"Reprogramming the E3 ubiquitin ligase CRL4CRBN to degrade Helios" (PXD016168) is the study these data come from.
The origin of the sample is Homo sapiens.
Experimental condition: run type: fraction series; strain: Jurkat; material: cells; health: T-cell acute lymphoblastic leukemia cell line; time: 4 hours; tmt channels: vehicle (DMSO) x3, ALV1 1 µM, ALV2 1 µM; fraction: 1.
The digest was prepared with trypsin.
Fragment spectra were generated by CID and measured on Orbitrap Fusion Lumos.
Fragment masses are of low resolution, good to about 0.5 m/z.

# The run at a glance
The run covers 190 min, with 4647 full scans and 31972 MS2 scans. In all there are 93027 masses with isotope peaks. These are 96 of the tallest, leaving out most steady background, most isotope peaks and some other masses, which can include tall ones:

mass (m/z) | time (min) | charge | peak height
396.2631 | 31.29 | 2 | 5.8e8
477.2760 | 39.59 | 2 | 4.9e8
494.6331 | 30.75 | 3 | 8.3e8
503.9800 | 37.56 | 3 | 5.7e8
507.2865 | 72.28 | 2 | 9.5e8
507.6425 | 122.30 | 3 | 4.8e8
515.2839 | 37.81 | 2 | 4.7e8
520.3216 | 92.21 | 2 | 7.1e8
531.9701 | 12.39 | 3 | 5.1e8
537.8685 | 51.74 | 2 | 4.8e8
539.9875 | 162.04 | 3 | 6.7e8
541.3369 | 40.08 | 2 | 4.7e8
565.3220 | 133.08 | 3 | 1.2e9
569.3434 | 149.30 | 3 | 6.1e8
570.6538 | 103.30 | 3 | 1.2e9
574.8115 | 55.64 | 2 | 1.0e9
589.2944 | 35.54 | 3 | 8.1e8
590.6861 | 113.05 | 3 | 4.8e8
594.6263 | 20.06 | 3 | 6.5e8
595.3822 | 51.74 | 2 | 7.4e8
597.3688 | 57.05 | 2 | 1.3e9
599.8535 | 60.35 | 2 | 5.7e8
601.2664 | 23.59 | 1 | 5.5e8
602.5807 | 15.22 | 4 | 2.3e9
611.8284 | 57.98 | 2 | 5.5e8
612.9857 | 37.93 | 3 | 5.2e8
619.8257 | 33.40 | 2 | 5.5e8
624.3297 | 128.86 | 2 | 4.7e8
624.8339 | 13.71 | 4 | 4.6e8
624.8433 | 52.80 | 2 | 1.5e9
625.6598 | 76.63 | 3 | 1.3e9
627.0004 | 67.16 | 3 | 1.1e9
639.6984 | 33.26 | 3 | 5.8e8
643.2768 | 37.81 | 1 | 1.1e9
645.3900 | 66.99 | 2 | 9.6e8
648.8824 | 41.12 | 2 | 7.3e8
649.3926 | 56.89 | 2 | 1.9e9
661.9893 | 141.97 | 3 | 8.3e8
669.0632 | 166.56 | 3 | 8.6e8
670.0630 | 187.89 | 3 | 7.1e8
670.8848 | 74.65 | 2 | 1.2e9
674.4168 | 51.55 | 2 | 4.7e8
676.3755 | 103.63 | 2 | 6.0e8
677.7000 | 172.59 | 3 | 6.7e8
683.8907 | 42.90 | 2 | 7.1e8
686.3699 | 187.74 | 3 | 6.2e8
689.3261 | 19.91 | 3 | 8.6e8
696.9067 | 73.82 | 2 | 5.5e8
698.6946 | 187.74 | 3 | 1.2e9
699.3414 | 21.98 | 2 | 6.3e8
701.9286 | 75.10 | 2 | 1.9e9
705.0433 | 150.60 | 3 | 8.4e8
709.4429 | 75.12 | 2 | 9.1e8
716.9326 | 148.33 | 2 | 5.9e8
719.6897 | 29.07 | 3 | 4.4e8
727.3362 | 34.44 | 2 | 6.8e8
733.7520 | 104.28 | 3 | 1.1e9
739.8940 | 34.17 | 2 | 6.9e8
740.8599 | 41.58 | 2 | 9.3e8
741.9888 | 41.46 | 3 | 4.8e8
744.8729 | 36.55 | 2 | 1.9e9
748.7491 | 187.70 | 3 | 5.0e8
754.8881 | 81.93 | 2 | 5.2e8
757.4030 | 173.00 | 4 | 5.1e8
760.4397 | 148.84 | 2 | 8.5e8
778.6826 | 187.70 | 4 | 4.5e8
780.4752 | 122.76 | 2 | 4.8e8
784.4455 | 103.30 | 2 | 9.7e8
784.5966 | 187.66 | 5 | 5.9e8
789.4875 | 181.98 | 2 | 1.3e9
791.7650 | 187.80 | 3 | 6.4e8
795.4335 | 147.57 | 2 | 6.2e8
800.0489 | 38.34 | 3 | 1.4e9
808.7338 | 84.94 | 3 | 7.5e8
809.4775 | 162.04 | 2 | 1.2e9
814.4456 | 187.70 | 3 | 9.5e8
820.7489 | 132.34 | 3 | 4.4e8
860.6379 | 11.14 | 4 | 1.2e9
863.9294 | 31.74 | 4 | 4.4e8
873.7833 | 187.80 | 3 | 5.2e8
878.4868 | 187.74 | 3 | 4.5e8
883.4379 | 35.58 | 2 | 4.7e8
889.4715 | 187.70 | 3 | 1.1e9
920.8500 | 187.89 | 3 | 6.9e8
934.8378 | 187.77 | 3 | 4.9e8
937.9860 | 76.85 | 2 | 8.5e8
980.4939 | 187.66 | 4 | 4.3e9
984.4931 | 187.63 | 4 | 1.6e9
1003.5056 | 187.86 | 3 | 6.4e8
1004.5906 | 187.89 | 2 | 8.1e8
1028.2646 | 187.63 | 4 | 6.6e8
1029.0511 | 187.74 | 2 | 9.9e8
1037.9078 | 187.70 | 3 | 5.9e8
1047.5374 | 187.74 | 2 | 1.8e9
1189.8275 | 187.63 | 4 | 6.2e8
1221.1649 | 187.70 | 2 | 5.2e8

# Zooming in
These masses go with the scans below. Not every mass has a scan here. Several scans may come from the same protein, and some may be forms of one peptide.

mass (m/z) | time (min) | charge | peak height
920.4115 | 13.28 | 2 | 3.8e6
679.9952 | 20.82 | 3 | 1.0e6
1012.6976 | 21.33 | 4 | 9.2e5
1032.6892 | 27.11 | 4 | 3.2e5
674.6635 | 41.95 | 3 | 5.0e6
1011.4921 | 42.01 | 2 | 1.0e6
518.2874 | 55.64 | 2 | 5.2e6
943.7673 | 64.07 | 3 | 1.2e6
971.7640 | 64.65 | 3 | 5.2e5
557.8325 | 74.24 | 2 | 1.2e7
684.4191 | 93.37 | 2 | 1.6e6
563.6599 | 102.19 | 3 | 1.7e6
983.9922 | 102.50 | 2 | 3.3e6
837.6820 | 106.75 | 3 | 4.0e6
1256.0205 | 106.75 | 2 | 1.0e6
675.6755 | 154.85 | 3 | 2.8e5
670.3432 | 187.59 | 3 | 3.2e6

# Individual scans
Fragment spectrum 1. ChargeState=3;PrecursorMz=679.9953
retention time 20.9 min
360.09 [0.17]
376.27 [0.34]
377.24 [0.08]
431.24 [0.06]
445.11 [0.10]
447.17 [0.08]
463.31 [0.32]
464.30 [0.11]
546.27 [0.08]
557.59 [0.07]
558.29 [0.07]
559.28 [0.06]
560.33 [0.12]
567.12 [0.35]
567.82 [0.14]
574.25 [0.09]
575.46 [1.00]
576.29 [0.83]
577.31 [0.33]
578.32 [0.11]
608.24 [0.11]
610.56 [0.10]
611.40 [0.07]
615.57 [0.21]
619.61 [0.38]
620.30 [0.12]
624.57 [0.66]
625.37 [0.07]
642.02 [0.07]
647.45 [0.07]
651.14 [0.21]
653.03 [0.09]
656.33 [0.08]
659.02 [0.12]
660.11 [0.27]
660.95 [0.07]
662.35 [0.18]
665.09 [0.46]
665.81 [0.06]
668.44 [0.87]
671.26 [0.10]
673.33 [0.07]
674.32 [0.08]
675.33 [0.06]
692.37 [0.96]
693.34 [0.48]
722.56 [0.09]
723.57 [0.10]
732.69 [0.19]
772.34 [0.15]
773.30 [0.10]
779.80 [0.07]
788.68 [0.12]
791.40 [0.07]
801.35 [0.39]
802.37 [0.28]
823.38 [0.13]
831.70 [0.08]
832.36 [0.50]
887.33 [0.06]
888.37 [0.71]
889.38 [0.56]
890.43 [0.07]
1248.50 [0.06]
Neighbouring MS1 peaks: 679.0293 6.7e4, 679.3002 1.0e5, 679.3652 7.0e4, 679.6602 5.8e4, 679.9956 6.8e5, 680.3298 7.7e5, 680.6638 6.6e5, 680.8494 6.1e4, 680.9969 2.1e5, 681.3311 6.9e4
Fragment annotation: 376.27 = y1; 463.31 = y2; 577.31 = y3; 692.37 = y4; 791.40 = y5; 619.61 = y9^2; 732.69 = y11^2; 801.35 = b5; 888.37 = b6; 567.12 = b8^2; 624.57 = b9^2; 560.33 = y3-NH3; 723.57 = y11-H2O^2; 665.09 = b10-H2O^2; 377.24 = y1 isotope; 464.30 = y2 isotope; 578.32 = y3 isotope; 693.34 = y4 isotope
Top candidate: (tmt)-ESEPESPM(ox)DVDNSK(tmt) (0.99)
Source protein: Poly(ADP-ribose) glycohydrolase (PARG, Q86W56)

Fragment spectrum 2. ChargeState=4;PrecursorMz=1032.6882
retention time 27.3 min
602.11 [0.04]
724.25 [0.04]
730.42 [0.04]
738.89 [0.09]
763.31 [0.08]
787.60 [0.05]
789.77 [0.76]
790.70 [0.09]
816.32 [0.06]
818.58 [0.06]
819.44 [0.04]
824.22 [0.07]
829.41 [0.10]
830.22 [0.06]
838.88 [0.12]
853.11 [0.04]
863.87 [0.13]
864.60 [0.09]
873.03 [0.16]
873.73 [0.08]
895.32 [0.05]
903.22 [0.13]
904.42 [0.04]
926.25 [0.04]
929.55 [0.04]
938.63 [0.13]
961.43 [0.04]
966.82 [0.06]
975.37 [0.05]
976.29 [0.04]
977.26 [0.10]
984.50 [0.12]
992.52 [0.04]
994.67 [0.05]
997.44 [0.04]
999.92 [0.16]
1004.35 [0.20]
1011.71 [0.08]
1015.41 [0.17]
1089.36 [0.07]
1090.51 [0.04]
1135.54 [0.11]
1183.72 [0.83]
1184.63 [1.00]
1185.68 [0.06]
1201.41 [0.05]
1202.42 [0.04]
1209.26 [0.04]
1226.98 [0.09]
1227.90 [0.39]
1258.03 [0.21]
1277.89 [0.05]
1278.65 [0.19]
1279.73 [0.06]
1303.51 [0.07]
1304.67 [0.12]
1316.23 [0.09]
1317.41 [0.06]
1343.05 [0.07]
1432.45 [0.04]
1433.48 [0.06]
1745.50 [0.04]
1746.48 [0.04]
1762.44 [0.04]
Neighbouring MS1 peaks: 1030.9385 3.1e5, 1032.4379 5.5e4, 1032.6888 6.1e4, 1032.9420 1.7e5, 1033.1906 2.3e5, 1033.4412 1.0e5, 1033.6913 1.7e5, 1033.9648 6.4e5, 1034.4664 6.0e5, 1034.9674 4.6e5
Fragment annotation: 1304.67 = y10; 1183.72 = y20^2; 789.77 = y20^3; 1226.98 = y21^2; 1277.89 = y22^2; 1201.41 = b8; 1316.23 = b9; 1762.44 = b13; 816.32 = b5-H3PO4; 903.22 = b6-H3PO4; 738.89 = b11-H3PO4^2; 984.50 = y7-H2O or b6-NH3; 1202.42 = b8 isotope; 1317.41 = b9 isotope
Top candidate: (tmt)-NS(ph)C(cam)QDSEADEETSPGFDEQEDGSSSQTANK(tmt)PSR (0.60) or (tmt)-NSC(cam)QDS(ph)EADEETSPGFDEQEDGSSSQTANK(tmt)PSR (0.25)
Source protein: Poly(ADP-ribose) glycohydrolase (PARG, Q86W56)

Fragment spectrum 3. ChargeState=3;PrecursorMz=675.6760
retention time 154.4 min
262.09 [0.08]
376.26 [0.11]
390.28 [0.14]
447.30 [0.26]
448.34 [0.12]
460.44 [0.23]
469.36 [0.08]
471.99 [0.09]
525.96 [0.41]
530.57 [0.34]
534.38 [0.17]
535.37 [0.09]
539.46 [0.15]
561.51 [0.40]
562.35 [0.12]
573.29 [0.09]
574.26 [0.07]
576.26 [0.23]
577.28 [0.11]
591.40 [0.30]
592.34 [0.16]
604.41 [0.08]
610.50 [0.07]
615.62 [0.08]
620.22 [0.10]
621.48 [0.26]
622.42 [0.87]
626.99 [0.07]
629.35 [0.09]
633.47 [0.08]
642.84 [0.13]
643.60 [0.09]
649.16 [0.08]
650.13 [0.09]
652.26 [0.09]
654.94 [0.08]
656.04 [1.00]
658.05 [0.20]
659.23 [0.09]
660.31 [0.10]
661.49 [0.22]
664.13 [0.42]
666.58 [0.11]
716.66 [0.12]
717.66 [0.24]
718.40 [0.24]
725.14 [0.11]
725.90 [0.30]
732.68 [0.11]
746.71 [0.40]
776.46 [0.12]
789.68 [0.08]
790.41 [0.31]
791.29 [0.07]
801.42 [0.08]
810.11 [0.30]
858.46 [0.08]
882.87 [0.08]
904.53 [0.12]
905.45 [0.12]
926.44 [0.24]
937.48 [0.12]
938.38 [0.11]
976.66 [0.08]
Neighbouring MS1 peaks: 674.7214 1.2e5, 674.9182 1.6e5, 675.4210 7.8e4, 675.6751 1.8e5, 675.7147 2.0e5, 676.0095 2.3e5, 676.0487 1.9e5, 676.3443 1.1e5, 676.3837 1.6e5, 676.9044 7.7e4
Fragment annotation: 262.09 = y2; 390.28 = y3; 576.26 = y4; 790.41 = y6; 904.53 = y7; 937.48 = b6; 469.36 = b6^2; 525.96 = b7^2; 561.51 = b8^2; 660.31 = y5-NH3; 577.28 = y4 isotope; 791.29 = y6 isotope
Top candidate: (tmt)-EM(ox)C(cam)LSALANLTWQSR (0.90)
Source protein: Set1/Ash2 histone methyltransferase complex subunit ASH2 (ASH2L, Q9UBL3)

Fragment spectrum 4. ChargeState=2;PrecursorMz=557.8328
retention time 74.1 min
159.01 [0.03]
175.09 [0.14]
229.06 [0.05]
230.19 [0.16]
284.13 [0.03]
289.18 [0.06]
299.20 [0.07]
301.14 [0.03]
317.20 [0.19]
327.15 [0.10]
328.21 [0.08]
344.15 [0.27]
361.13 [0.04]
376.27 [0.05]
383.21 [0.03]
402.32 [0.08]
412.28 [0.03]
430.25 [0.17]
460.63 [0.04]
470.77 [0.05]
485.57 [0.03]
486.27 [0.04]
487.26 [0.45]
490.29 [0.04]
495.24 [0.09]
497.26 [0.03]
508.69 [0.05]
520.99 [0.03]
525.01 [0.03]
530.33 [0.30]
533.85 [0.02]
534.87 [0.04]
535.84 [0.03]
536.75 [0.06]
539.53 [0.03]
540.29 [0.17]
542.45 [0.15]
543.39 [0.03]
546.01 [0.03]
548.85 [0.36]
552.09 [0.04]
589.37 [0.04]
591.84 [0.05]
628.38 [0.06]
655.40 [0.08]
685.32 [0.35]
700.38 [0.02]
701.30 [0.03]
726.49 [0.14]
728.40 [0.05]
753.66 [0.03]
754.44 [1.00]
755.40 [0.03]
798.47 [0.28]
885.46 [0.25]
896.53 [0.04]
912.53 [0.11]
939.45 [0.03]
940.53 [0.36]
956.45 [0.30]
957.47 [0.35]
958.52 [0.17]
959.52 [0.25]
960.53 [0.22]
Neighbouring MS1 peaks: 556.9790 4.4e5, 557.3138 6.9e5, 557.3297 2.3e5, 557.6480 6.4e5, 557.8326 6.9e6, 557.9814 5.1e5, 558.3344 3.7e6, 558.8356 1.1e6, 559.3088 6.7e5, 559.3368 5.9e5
Fragment annotation: 175.09 = y1; 361.13 = y2; 628.38 = y5; 685.32 = y6; 798.47 = y7; 317.20 = b1; 430.25 = b2; 487.26 = b3; 655.40 = b5; 754.44 = b6; 940.53 = b7; 344.15 = y2-NH3; 412.28 = b2-H2O; 289.18 = a1; 402.32 = a2; 726.49 = a6; 912.53 = a7; 540.29 = b4-H2O or y4-NH3; 548.85 = p-H2O^2; 159.01 = imm. W; 755.40 = b6 isotope
Top candidate: (tmt)-SLGAPVWR (0.99)
Source protein: Rab11 family-interacting protein 1 (RAB11FIP1, Q6WKZ4)

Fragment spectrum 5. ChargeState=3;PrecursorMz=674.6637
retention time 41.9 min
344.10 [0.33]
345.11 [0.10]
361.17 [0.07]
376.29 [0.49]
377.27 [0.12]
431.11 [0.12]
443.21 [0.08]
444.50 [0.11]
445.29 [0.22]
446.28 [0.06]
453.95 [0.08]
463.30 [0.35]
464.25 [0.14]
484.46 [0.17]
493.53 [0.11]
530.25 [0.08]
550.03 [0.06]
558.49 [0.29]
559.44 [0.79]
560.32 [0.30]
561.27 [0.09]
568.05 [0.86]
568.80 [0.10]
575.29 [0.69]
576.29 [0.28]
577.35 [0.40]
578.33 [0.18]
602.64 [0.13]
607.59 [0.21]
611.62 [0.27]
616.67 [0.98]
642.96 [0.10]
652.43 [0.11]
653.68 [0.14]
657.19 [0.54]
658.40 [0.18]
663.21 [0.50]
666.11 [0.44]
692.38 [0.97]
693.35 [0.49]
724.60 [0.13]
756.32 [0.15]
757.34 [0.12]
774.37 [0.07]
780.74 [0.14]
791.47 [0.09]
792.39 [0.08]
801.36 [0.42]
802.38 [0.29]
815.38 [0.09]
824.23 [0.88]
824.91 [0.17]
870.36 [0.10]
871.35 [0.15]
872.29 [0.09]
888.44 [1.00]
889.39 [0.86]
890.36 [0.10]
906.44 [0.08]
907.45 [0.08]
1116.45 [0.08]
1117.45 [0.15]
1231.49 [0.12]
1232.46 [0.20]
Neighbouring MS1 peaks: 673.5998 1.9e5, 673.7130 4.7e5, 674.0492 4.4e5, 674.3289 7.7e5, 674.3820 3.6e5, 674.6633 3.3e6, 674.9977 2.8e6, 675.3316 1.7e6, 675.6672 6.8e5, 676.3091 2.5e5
Against scan 1, the neutral mass is about 15.99 Da lighter. Recurring here: that scan's b5, b6, y1, y2, y3, y4 and y5. Shifted by that mass, divided by the ion's charge: scan 1's b9^2 to 616.67, y9^2 to 611.62, y11^2 to 724.60.
Fragment annotation: 376.29 = y1; 463.30 = y2; 577.35 = y3; 692.38 = y4; 791.47 = y5; 906.44 = y6; 453.95 = y6^2; 568.05 = y8^2; 611.62 = y9^2; 724.60 = y11^2; 575.29 = b3; 801.36 = b5; 888.44 = b6; 493.53 = b7^2; 1116.45 = b8; 1231.49 = b9; 616.67 = b9^2; 666.11 = b10^2; 824.23 = b13^2; 445.29 = y2-H2O; 774.37 = y5-NH3; 870.36 = b6-H2O; 484.46 = b7-H2O^2; 550.03 = b8-H2O^2; 377.27 = y1 isotope; 464.25 = y2 isotope; 576.29 = b3 isotope; 578.33 = y3 isotope; 693.35 = y4 isotope
Top candidate: (tmt)-ESEPESPMDVDNSK(tmt) (0.99)
Source protein: Poly(ADP-ribose) glycohydrolase (PARG, Q86W56)

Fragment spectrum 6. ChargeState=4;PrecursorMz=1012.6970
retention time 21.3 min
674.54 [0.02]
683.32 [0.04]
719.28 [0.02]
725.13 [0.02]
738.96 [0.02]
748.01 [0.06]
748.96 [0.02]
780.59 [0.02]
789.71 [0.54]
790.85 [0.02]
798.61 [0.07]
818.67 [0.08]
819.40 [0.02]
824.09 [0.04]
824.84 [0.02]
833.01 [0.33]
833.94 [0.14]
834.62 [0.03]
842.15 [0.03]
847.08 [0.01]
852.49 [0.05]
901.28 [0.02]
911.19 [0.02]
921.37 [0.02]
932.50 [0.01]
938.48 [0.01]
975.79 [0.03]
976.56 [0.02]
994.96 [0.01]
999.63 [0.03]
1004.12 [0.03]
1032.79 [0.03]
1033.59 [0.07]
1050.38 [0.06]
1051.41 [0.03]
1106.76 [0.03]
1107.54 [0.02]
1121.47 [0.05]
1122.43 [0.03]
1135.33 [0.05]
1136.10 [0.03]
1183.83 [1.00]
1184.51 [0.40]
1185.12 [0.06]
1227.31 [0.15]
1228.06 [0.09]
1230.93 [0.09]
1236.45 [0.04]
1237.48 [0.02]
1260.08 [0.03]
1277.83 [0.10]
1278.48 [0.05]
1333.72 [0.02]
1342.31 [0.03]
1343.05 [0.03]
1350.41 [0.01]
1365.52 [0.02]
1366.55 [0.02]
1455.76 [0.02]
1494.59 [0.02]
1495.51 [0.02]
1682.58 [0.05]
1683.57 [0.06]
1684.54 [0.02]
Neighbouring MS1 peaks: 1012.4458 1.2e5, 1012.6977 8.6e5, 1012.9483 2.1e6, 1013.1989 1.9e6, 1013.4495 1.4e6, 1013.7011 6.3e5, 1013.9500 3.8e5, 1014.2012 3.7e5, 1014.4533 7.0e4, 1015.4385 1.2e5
Fragment annotation: 1183.83 = y20^2; 789.71 = y20^3; 1227.31 = y21^2; 1277.83 = y22^2; 1342.31 = y23^2; 719.28 = b4; 921.37 = b6; 1050.38 = b7; 1121.47 = b8; 1236.45 = b9; 1365.52 = b10; 1682.58 = b13; 1051.41 = b7 isotope; 1122.43 = b8 isotope; 1237.48 = b9 isotope; 1366.55 = b10 isotope; 1683.57 = b13 isotope
Top candidate: (tmt)-NSC(cam)QDSEADEETSPGFDEQEDGSSSQTANK(tmt)PSR (0.99)
Source protein: Poly(ADP-ribose) glycohydrolase (PARG, Q86W56)

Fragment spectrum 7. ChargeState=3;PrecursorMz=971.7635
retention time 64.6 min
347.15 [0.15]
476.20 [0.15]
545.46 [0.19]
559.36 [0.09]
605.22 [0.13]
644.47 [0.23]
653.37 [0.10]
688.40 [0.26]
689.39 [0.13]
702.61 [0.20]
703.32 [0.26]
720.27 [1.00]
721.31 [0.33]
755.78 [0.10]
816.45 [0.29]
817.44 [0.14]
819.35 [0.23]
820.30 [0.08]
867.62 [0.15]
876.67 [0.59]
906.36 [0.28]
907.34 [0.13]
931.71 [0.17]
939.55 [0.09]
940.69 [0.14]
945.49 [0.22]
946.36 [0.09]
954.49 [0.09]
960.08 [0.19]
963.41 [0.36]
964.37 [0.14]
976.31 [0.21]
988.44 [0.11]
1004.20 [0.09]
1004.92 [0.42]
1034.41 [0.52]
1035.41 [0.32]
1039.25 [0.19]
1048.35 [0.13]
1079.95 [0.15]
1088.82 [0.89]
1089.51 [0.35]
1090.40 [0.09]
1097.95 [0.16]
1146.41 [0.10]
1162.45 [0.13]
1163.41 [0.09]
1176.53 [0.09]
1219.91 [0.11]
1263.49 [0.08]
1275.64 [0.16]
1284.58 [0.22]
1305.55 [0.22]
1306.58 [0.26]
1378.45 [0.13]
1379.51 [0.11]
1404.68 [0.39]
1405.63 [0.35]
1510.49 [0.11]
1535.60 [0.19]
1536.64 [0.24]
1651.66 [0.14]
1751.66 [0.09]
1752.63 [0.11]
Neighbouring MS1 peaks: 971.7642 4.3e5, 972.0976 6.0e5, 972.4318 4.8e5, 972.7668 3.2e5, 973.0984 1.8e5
Fragment annotation: 347.15 = y3; 476.20 = y4; 605.22 = y5; 720.27 = y6; 819.35 = y7; 906.36 = y8; 963.41 = y9; 1034.41 = y10; 1162.45 = y11; 1263.49 = y12; 1378.45 = y13; 755.78 = y14^2; 559.36 = b3; 688.40 = b4; 816.45 = b6; 988.44 = b8; 1089.51 = b9; 545.46 = b9^2; 1176.53 = b10; 1305.55 = b11; 1404.68 = b12; 1535.60 = b13; 1751.66 = b15; 876.67 = b15^2; 940.69 = b16^2; 1004.92 = b18^2; 954.49 = y18-H2O^2; 867.62 = b15-H2O^2; 1088.82 = b20-H2O^2; 703.32 = y6-NH3 or b12^2; 689.39 = b4 isotope; 721.31 = y6 isotope; 817.44 = b6 isotope; 820.30 = y7 isotope; 907.34 = y8 isotope; 964.37 = y9 isotope; 1035.41 = y10 isotope; 1090.40 = b9 isotope; 1163.41 = y11 isotope; 1379.51 = y13 isotope; 1405.63 = b12 isotope; 1752.63 = b15 isotope
Top candidate: (tmt)-DTLEGAGDTSEVMDTQAGSVDEEN(deam)GR (0.95)
Source protein: Set1/Ash2 histone methyltransferase complex subunit ASH2 (ASH2L, Q9UBL3)

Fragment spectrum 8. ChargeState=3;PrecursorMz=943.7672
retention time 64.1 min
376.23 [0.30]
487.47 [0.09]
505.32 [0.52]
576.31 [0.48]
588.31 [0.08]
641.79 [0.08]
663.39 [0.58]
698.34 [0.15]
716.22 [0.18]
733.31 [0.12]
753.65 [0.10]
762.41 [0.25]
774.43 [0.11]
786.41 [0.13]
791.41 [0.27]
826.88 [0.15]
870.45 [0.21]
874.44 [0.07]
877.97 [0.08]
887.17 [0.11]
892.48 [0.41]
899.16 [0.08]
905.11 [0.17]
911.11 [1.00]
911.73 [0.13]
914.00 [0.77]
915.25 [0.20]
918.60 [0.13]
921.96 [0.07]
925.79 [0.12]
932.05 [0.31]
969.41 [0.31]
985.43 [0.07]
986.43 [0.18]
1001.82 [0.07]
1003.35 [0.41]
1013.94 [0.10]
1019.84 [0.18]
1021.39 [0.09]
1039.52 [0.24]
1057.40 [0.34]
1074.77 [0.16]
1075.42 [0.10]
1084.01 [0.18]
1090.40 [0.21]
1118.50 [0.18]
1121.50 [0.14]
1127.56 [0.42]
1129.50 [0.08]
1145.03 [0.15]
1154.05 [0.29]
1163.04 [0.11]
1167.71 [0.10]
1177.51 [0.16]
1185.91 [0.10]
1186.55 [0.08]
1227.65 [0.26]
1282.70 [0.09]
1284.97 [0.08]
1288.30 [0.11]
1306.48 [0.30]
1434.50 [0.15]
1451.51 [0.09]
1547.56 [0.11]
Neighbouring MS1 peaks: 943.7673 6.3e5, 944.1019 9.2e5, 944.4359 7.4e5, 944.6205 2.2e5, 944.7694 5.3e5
Fragment annotation: 376.23 = y1; 505.32 = y2; 576.31 = y3; 663.39 = y4; 791.41 = y5; 892.48 = y6; 1039.52 = y7; 1167.71 = y8; 1282.70 = y9; 641.79 = y9^2; 762.41 = y11^2; 826.88 = y12^2; 870.45 = y13^2; 914.00 = y14^2; 1013.94 = y16^2; 1057.40 = y17^2; 1121.50 = y18^2; 1185.91 = y19^2; 588.31 = b5; 716.22 = b6; 1003.35 = b9; 1090.40 = b10; 1306.48 = b12; 1434.50 = b13; 1547.56 = b14; 969.41 = b17^2; 1019.84 = b18^2; 1084.01 = b19^2; 1127.56 = b20^2; 1163.04 = b21^2; 1227.65 = b22^2; 874.44 = y6-H2O; 905.11 = y14-H2O^2; 1284.97 = y21-H2O^2; 985.43 = b9-H2O; 986.43 = b9-NH3; 1118.50 = b20-H2O^2; 1154.05 = b21-H2O^2; 698.34 = y10^2 or b6-H2O; 774.43 = b14^2 or y5-NH3
Top candidate: NQSEEQSEASSEQLDQFTQSAEK(tmt) (0.99)
Source protein: Soluble lamin-associated protein of 75 kDa (FAM169A, Q9Y6X4)

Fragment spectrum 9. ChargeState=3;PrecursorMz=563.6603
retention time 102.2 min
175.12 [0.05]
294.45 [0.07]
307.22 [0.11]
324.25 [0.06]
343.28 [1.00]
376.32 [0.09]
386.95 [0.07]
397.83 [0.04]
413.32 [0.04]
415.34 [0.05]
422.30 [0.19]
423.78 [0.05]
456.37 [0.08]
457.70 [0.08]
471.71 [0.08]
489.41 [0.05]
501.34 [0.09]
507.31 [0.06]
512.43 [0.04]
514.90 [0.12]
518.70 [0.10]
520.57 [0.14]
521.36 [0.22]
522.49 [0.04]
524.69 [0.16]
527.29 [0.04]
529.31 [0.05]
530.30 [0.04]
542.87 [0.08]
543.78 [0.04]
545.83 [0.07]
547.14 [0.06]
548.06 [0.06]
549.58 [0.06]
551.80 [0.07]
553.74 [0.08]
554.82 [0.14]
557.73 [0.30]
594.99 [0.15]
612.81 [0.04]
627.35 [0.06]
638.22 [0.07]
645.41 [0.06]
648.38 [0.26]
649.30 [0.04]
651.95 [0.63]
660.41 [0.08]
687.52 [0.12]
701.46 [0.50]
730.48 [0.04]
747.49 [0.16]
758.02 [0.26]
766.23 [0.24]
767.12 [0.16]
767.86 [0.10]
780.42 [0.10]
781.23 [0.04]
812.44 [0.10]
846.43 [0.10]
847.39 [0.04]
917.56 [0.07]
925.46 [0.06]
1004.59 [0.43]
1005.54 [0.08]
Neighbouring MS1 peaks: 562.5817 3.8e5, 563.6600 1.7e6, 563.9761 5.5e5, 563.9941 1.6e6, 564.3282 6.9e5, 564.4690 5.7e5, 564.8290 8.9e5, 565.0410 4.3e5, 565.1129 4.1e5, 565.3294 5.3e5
Fragment annotation: 175.12 = y1; 501.34 = y4; 648.38 = y5; 747.49 = y6; 917.56 = y8; 1004.59 = y9; 343.28 = b4^2; 415.34 = b6^2; 471.71 = b7^2; 521.36 = b8^2; 594.99 = b9^2; 651.95 = b10^2; 701.46 = b11^2; 758.02 = b12^2; 456.37 = b2-NH3; 557.73 = p-H2O^3; 649.30 = y5 isotope; 1005.54 = y9 isotope
Top candidate: (tmt)-SRPDSGLVFNVLR (0.99)
Source protein: Semaphorin-4D (SEMA4D, Q92854)

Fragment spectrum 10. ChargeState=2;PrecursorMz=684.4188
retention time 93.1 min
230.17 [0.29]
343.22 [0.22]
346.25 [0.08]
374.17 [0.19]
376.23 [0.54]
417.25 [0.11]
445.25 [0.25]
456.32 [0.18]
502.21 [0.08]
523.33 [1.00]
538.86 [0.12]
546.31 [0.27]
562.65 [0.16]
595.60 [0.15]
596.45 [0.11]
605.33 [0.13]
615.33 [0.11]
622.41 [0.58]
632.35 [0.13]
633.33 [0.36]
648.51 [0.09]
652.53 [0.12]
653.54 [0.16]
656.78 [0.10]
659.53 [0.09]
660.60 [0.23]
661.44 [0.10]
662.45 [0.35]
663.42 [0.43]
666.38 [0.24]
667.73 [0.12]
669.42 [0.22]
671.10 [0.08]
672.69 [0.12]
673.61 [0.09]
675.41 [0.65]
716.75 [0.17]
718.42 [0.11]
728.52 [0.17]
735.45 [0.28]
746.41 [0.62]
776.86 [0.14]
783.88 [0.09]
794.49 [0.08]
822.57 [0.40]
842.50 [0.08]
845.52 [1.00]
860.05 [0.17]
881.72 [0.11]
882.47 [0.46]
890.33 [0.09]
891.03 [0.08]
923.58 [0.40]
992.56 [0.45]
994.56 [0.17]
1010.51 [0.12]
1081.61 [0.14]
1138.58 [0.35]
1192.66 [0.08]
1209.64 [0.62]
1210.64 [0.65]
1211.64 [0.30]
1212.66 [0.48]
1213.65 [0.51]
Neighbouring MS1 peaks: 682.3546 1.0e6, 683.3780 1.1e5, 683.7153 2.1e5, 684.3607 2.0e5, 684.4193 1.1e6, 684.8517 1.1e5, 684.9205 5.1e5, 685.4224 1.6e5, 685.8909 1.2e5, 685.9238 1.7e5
Fragment annotation: 376.23 = y1; 523.33 = y2; 622.41 = y3; 735.45 = y4; 822.57 = y5; 923.58 = y6; 994.56 = y7; 1081.61 = y8; 374.17 = b2; 445.25 = b3; 546.31 = b4; 633.33 = b5; 746.41 = b6; 845.52 = b7; 992.56 = b8; 615.33 = b5-H2O; 346.25 = a2; 417.25 = a3; 605.33 = a5 or y3-NH3; 718.42 = y4-NH3 or a6; 675.41 = p-H2O^2
Top candidate: (tmt)-GSATSLVFK(tmt) (0.99)
Source protein: Poly(ADP-ribose) glycohydrolase (PARG, Q86W56)

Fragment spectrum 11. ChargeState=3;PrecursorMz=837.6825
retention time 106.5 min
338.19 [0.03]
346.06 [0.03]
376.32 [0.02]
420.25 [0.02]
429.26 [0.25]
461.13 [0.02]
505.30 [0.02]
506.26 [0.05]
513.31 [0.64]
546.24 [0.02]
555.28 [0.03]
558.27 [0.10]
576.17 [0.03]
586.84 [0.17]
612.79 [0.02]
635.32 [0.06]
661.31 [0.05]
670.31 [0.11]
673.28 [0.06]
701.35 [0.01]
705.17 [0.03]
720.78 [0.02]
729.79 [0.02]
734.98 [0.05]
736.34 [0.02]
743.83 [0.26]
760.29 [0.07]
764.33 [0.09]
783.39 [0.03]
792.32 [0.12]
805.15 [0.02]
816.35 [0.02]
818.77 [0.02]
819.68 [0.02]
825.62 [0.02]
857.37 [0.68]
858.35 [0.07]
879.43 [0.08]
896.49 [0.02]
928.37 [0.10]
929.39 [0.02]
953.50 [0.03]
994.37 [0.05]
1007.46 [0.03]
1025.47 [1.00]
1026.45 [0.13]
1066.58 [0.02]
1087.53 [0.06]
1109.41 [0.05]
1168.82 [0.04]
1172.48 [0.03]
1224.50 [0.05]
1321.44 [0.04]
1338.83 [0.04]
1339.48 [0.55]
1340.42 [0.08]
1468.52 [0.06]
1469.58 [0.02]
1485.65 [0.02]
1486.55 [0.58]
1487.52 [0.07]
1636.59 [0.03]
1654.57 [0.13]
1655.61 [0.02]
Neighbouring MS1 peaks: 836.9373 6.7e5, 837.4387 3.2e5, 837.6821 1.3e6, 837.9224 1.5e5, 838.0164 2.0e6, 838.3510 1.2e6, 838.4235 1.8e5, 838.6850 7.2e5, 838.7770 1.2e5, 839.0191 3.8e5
Fragment annotation: 338.19 = y2; 558.27 = y4; 673.28 = y5; 760.29 = y6; 857.37 = y7; 429.26 = y7^2; 928.37 = y8; 1025.47 = y9; 513.31 = y9^2; 1172.48 = y10; 586.84 = y10^2; 506.26 = b2; 635.32 = b3; 764.33 = b4; 879.43 = b5; 994.37 = b6; 1109.41 = b7; 1224.50 = b8; 1339.48 = b9; 670.31 = b9^2; 1486.55 = b10; 743.83 = b10^2; 792.32 = b11^2; 1654.57 = b12; 1087.53 = b17^2; 1007.46 = y9-H2O; 1321.44 = b9-H2O; 661.31 = b9-H2O^2; 1468.52 = b10-H2O; 783.39 = b11-H2O^2; 1636.59 = b12-H2O; 818.77 = b12-H2O^2; 858.35 = y7 isotope; 929.39 = y8 isotope; 1026.45 = y9 isotope; 1340.42 = b9 isotope; 1469.58 = b10-H2O isotope; 1487.52 = b10 isotope; 1655.61 = b12 isotope
Top candidate: (tmt)-FEEEDDDDDFPAPSDGYYR (0.99)
Source protein: Synaptic vesicle glycoprotein 2A (SV2A, Q7L0J3)

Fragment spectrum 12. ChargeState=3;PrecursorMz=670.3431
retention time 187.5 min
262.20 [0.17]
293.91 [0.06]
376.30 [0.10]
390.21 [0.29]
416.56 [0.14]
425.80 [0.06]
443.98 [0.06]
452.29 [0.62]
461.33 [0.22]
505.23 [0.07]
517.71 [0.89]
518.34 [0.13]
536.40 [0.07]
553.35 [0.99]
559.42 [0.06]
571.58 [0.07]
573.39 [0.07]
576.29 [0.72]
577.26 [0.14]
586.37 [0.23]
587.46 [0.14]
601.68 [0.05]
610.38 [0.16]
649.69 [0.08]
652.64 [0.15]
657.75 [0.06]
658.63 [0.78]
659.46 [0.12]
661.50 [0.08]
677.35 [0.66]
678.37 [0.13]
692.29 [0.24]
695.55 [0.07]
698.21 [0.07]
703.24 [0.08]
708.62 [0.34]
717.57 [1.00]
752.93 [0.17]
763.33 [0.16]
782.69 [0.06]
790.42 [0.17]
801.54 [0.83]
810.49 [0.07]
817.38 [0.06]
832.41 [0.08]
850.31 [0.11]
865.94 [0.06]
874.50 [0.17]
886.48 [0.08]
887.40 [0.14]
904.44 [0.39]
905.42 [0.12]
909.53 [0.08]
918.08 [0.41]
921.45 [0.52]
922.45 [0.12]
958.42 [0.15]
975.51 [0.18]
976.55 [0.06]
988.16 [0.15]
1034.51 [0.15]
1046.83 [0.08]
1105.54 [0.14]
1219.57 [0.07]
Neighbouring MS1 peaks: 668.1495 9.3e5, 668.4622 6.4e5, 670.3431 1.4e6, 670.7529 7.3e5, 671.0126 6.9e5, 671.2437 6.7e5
Compared with scan 3, this peptide measures about 16.00 Da lighter. The peaks in common include scan 3's y2, y3, y4, y6 and y7. Moved by the same mass, divided by the ion's charge: that scan's b6 to 921.45, b6^2 to 461.33, b7^2 to 517.71, b8^2 to 553.35.
Fragment annotation: 262.20 = y2; 390.21 = y3; 576.29 = y4; 677.35 = y5; 790.42 = y6; 904.44 = y7; 975.51 = y8; 763.33 = b4; 850.31 = b5; 921.45 = b6; 461.33 = b6^2; 1034.51 = b7; 517.71 = b7^2; 1105.54 = b8; 553.35 = b8^2; 1219.57 = b9; 610.38 = b9^2; 717.57 = b11^2; 810.49 = b12^2; 874.50 = b13^2; 918.08 = b14^2; 886.48 = y7-H2O; 887.40 = y7-NH3; 832.41 = b5-H2O; 657.75 = b10-H2O^2; 708.62 = b11-H2O^2; 801.54 = b12-H2O^2; 577.26 = y4 isotope; 678.37 = y5 isotope; 905.42 = y7 isotope; 922.45 = b6 isotope; 976.55 = y8 isotope
Top candidate: (tmt)-EMC(cam)LSALANLTWQSR (0.99)
Source protein: Set1/Ash2 histone methyltransferase complex subunit ASH2 (ASH2L, Q9UBL3)

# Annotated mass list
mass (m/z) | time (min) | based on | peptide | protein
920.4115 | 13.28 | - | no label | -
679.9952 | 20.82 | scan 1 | (tmt)-ESEPESPM(ox)DVDNSK(tmt) | PARG
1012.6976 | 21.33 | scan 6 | (tmt)-NSC(cam)QDSEADEETSPGFDEQEDGSSSQTANK(tmt)PSR | PARG
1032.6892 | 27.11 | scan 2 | (tmt)-NS(ph)C(cam)QDSEADEETSPGFDEQEDGSSSQTANK(tmt)PSR (site uncertain) | PARG
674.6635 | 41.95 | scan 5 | (tmt)-ESEPESPMDVDNSK(tmt) | PARG
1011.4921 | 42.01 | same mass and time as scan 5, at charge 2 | (tmt)-ESEPESPMDVDNSK(tmt) | PARG
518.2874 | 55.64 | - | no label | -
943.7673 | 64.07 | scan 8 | NQSEEQSEASSEQLDQFTQSAEK(tmt) | FAM169A
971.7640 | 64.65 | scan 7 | (tmt)-DTLEGAGDTSEVMDTQAGSVDEEN(deam)GR | ASH2L
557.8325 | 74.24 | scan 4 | (tmt)-SLGAPVWR | RAB11FIP1
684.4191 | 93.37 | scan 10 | (tmt)-GSATSLVFK(tmt) | PARG
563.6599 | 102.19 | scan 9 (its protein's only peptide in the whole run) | (tmt)-SRPDSGLVFNVLR | SEMA4D (rests on one peptide)
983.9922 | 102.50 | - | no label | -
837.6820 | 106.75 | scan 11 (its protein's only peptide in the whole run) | (tmt)-FEEEDDDDDFPAPSDGYYR | SV2A (rests on one peptide)
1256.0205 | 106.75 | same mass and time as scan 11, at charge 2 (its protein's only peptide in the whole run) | (tmt)-FEEEDDDDDFPAPSDGYYR | SV2A (rests on one peptide)
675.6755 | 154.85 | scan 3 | (tmt)-EM(ox)C(cam)LSALANLTWQSR | ASH2L
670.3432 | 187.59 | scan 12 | (tmt)-EMC(cam)LSALANLTWQSR | ASH2L

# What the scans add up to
- Scans 1, 2, 5, 6 and 10: 3 peptides of Poly(ADP-ribose) glycohydrolase (PARG, Q86W56). These scans cover residues 67-75 and 297-343 of its 976 residues.
- Scans 3, 7 and 12: 2 peptides of Set1/Ash2 histone methyltransferase complex subunit ASH2 (ASH2L, Q9UBL3). These scans cover residues 83-108 and 167-181 of its 628 residues.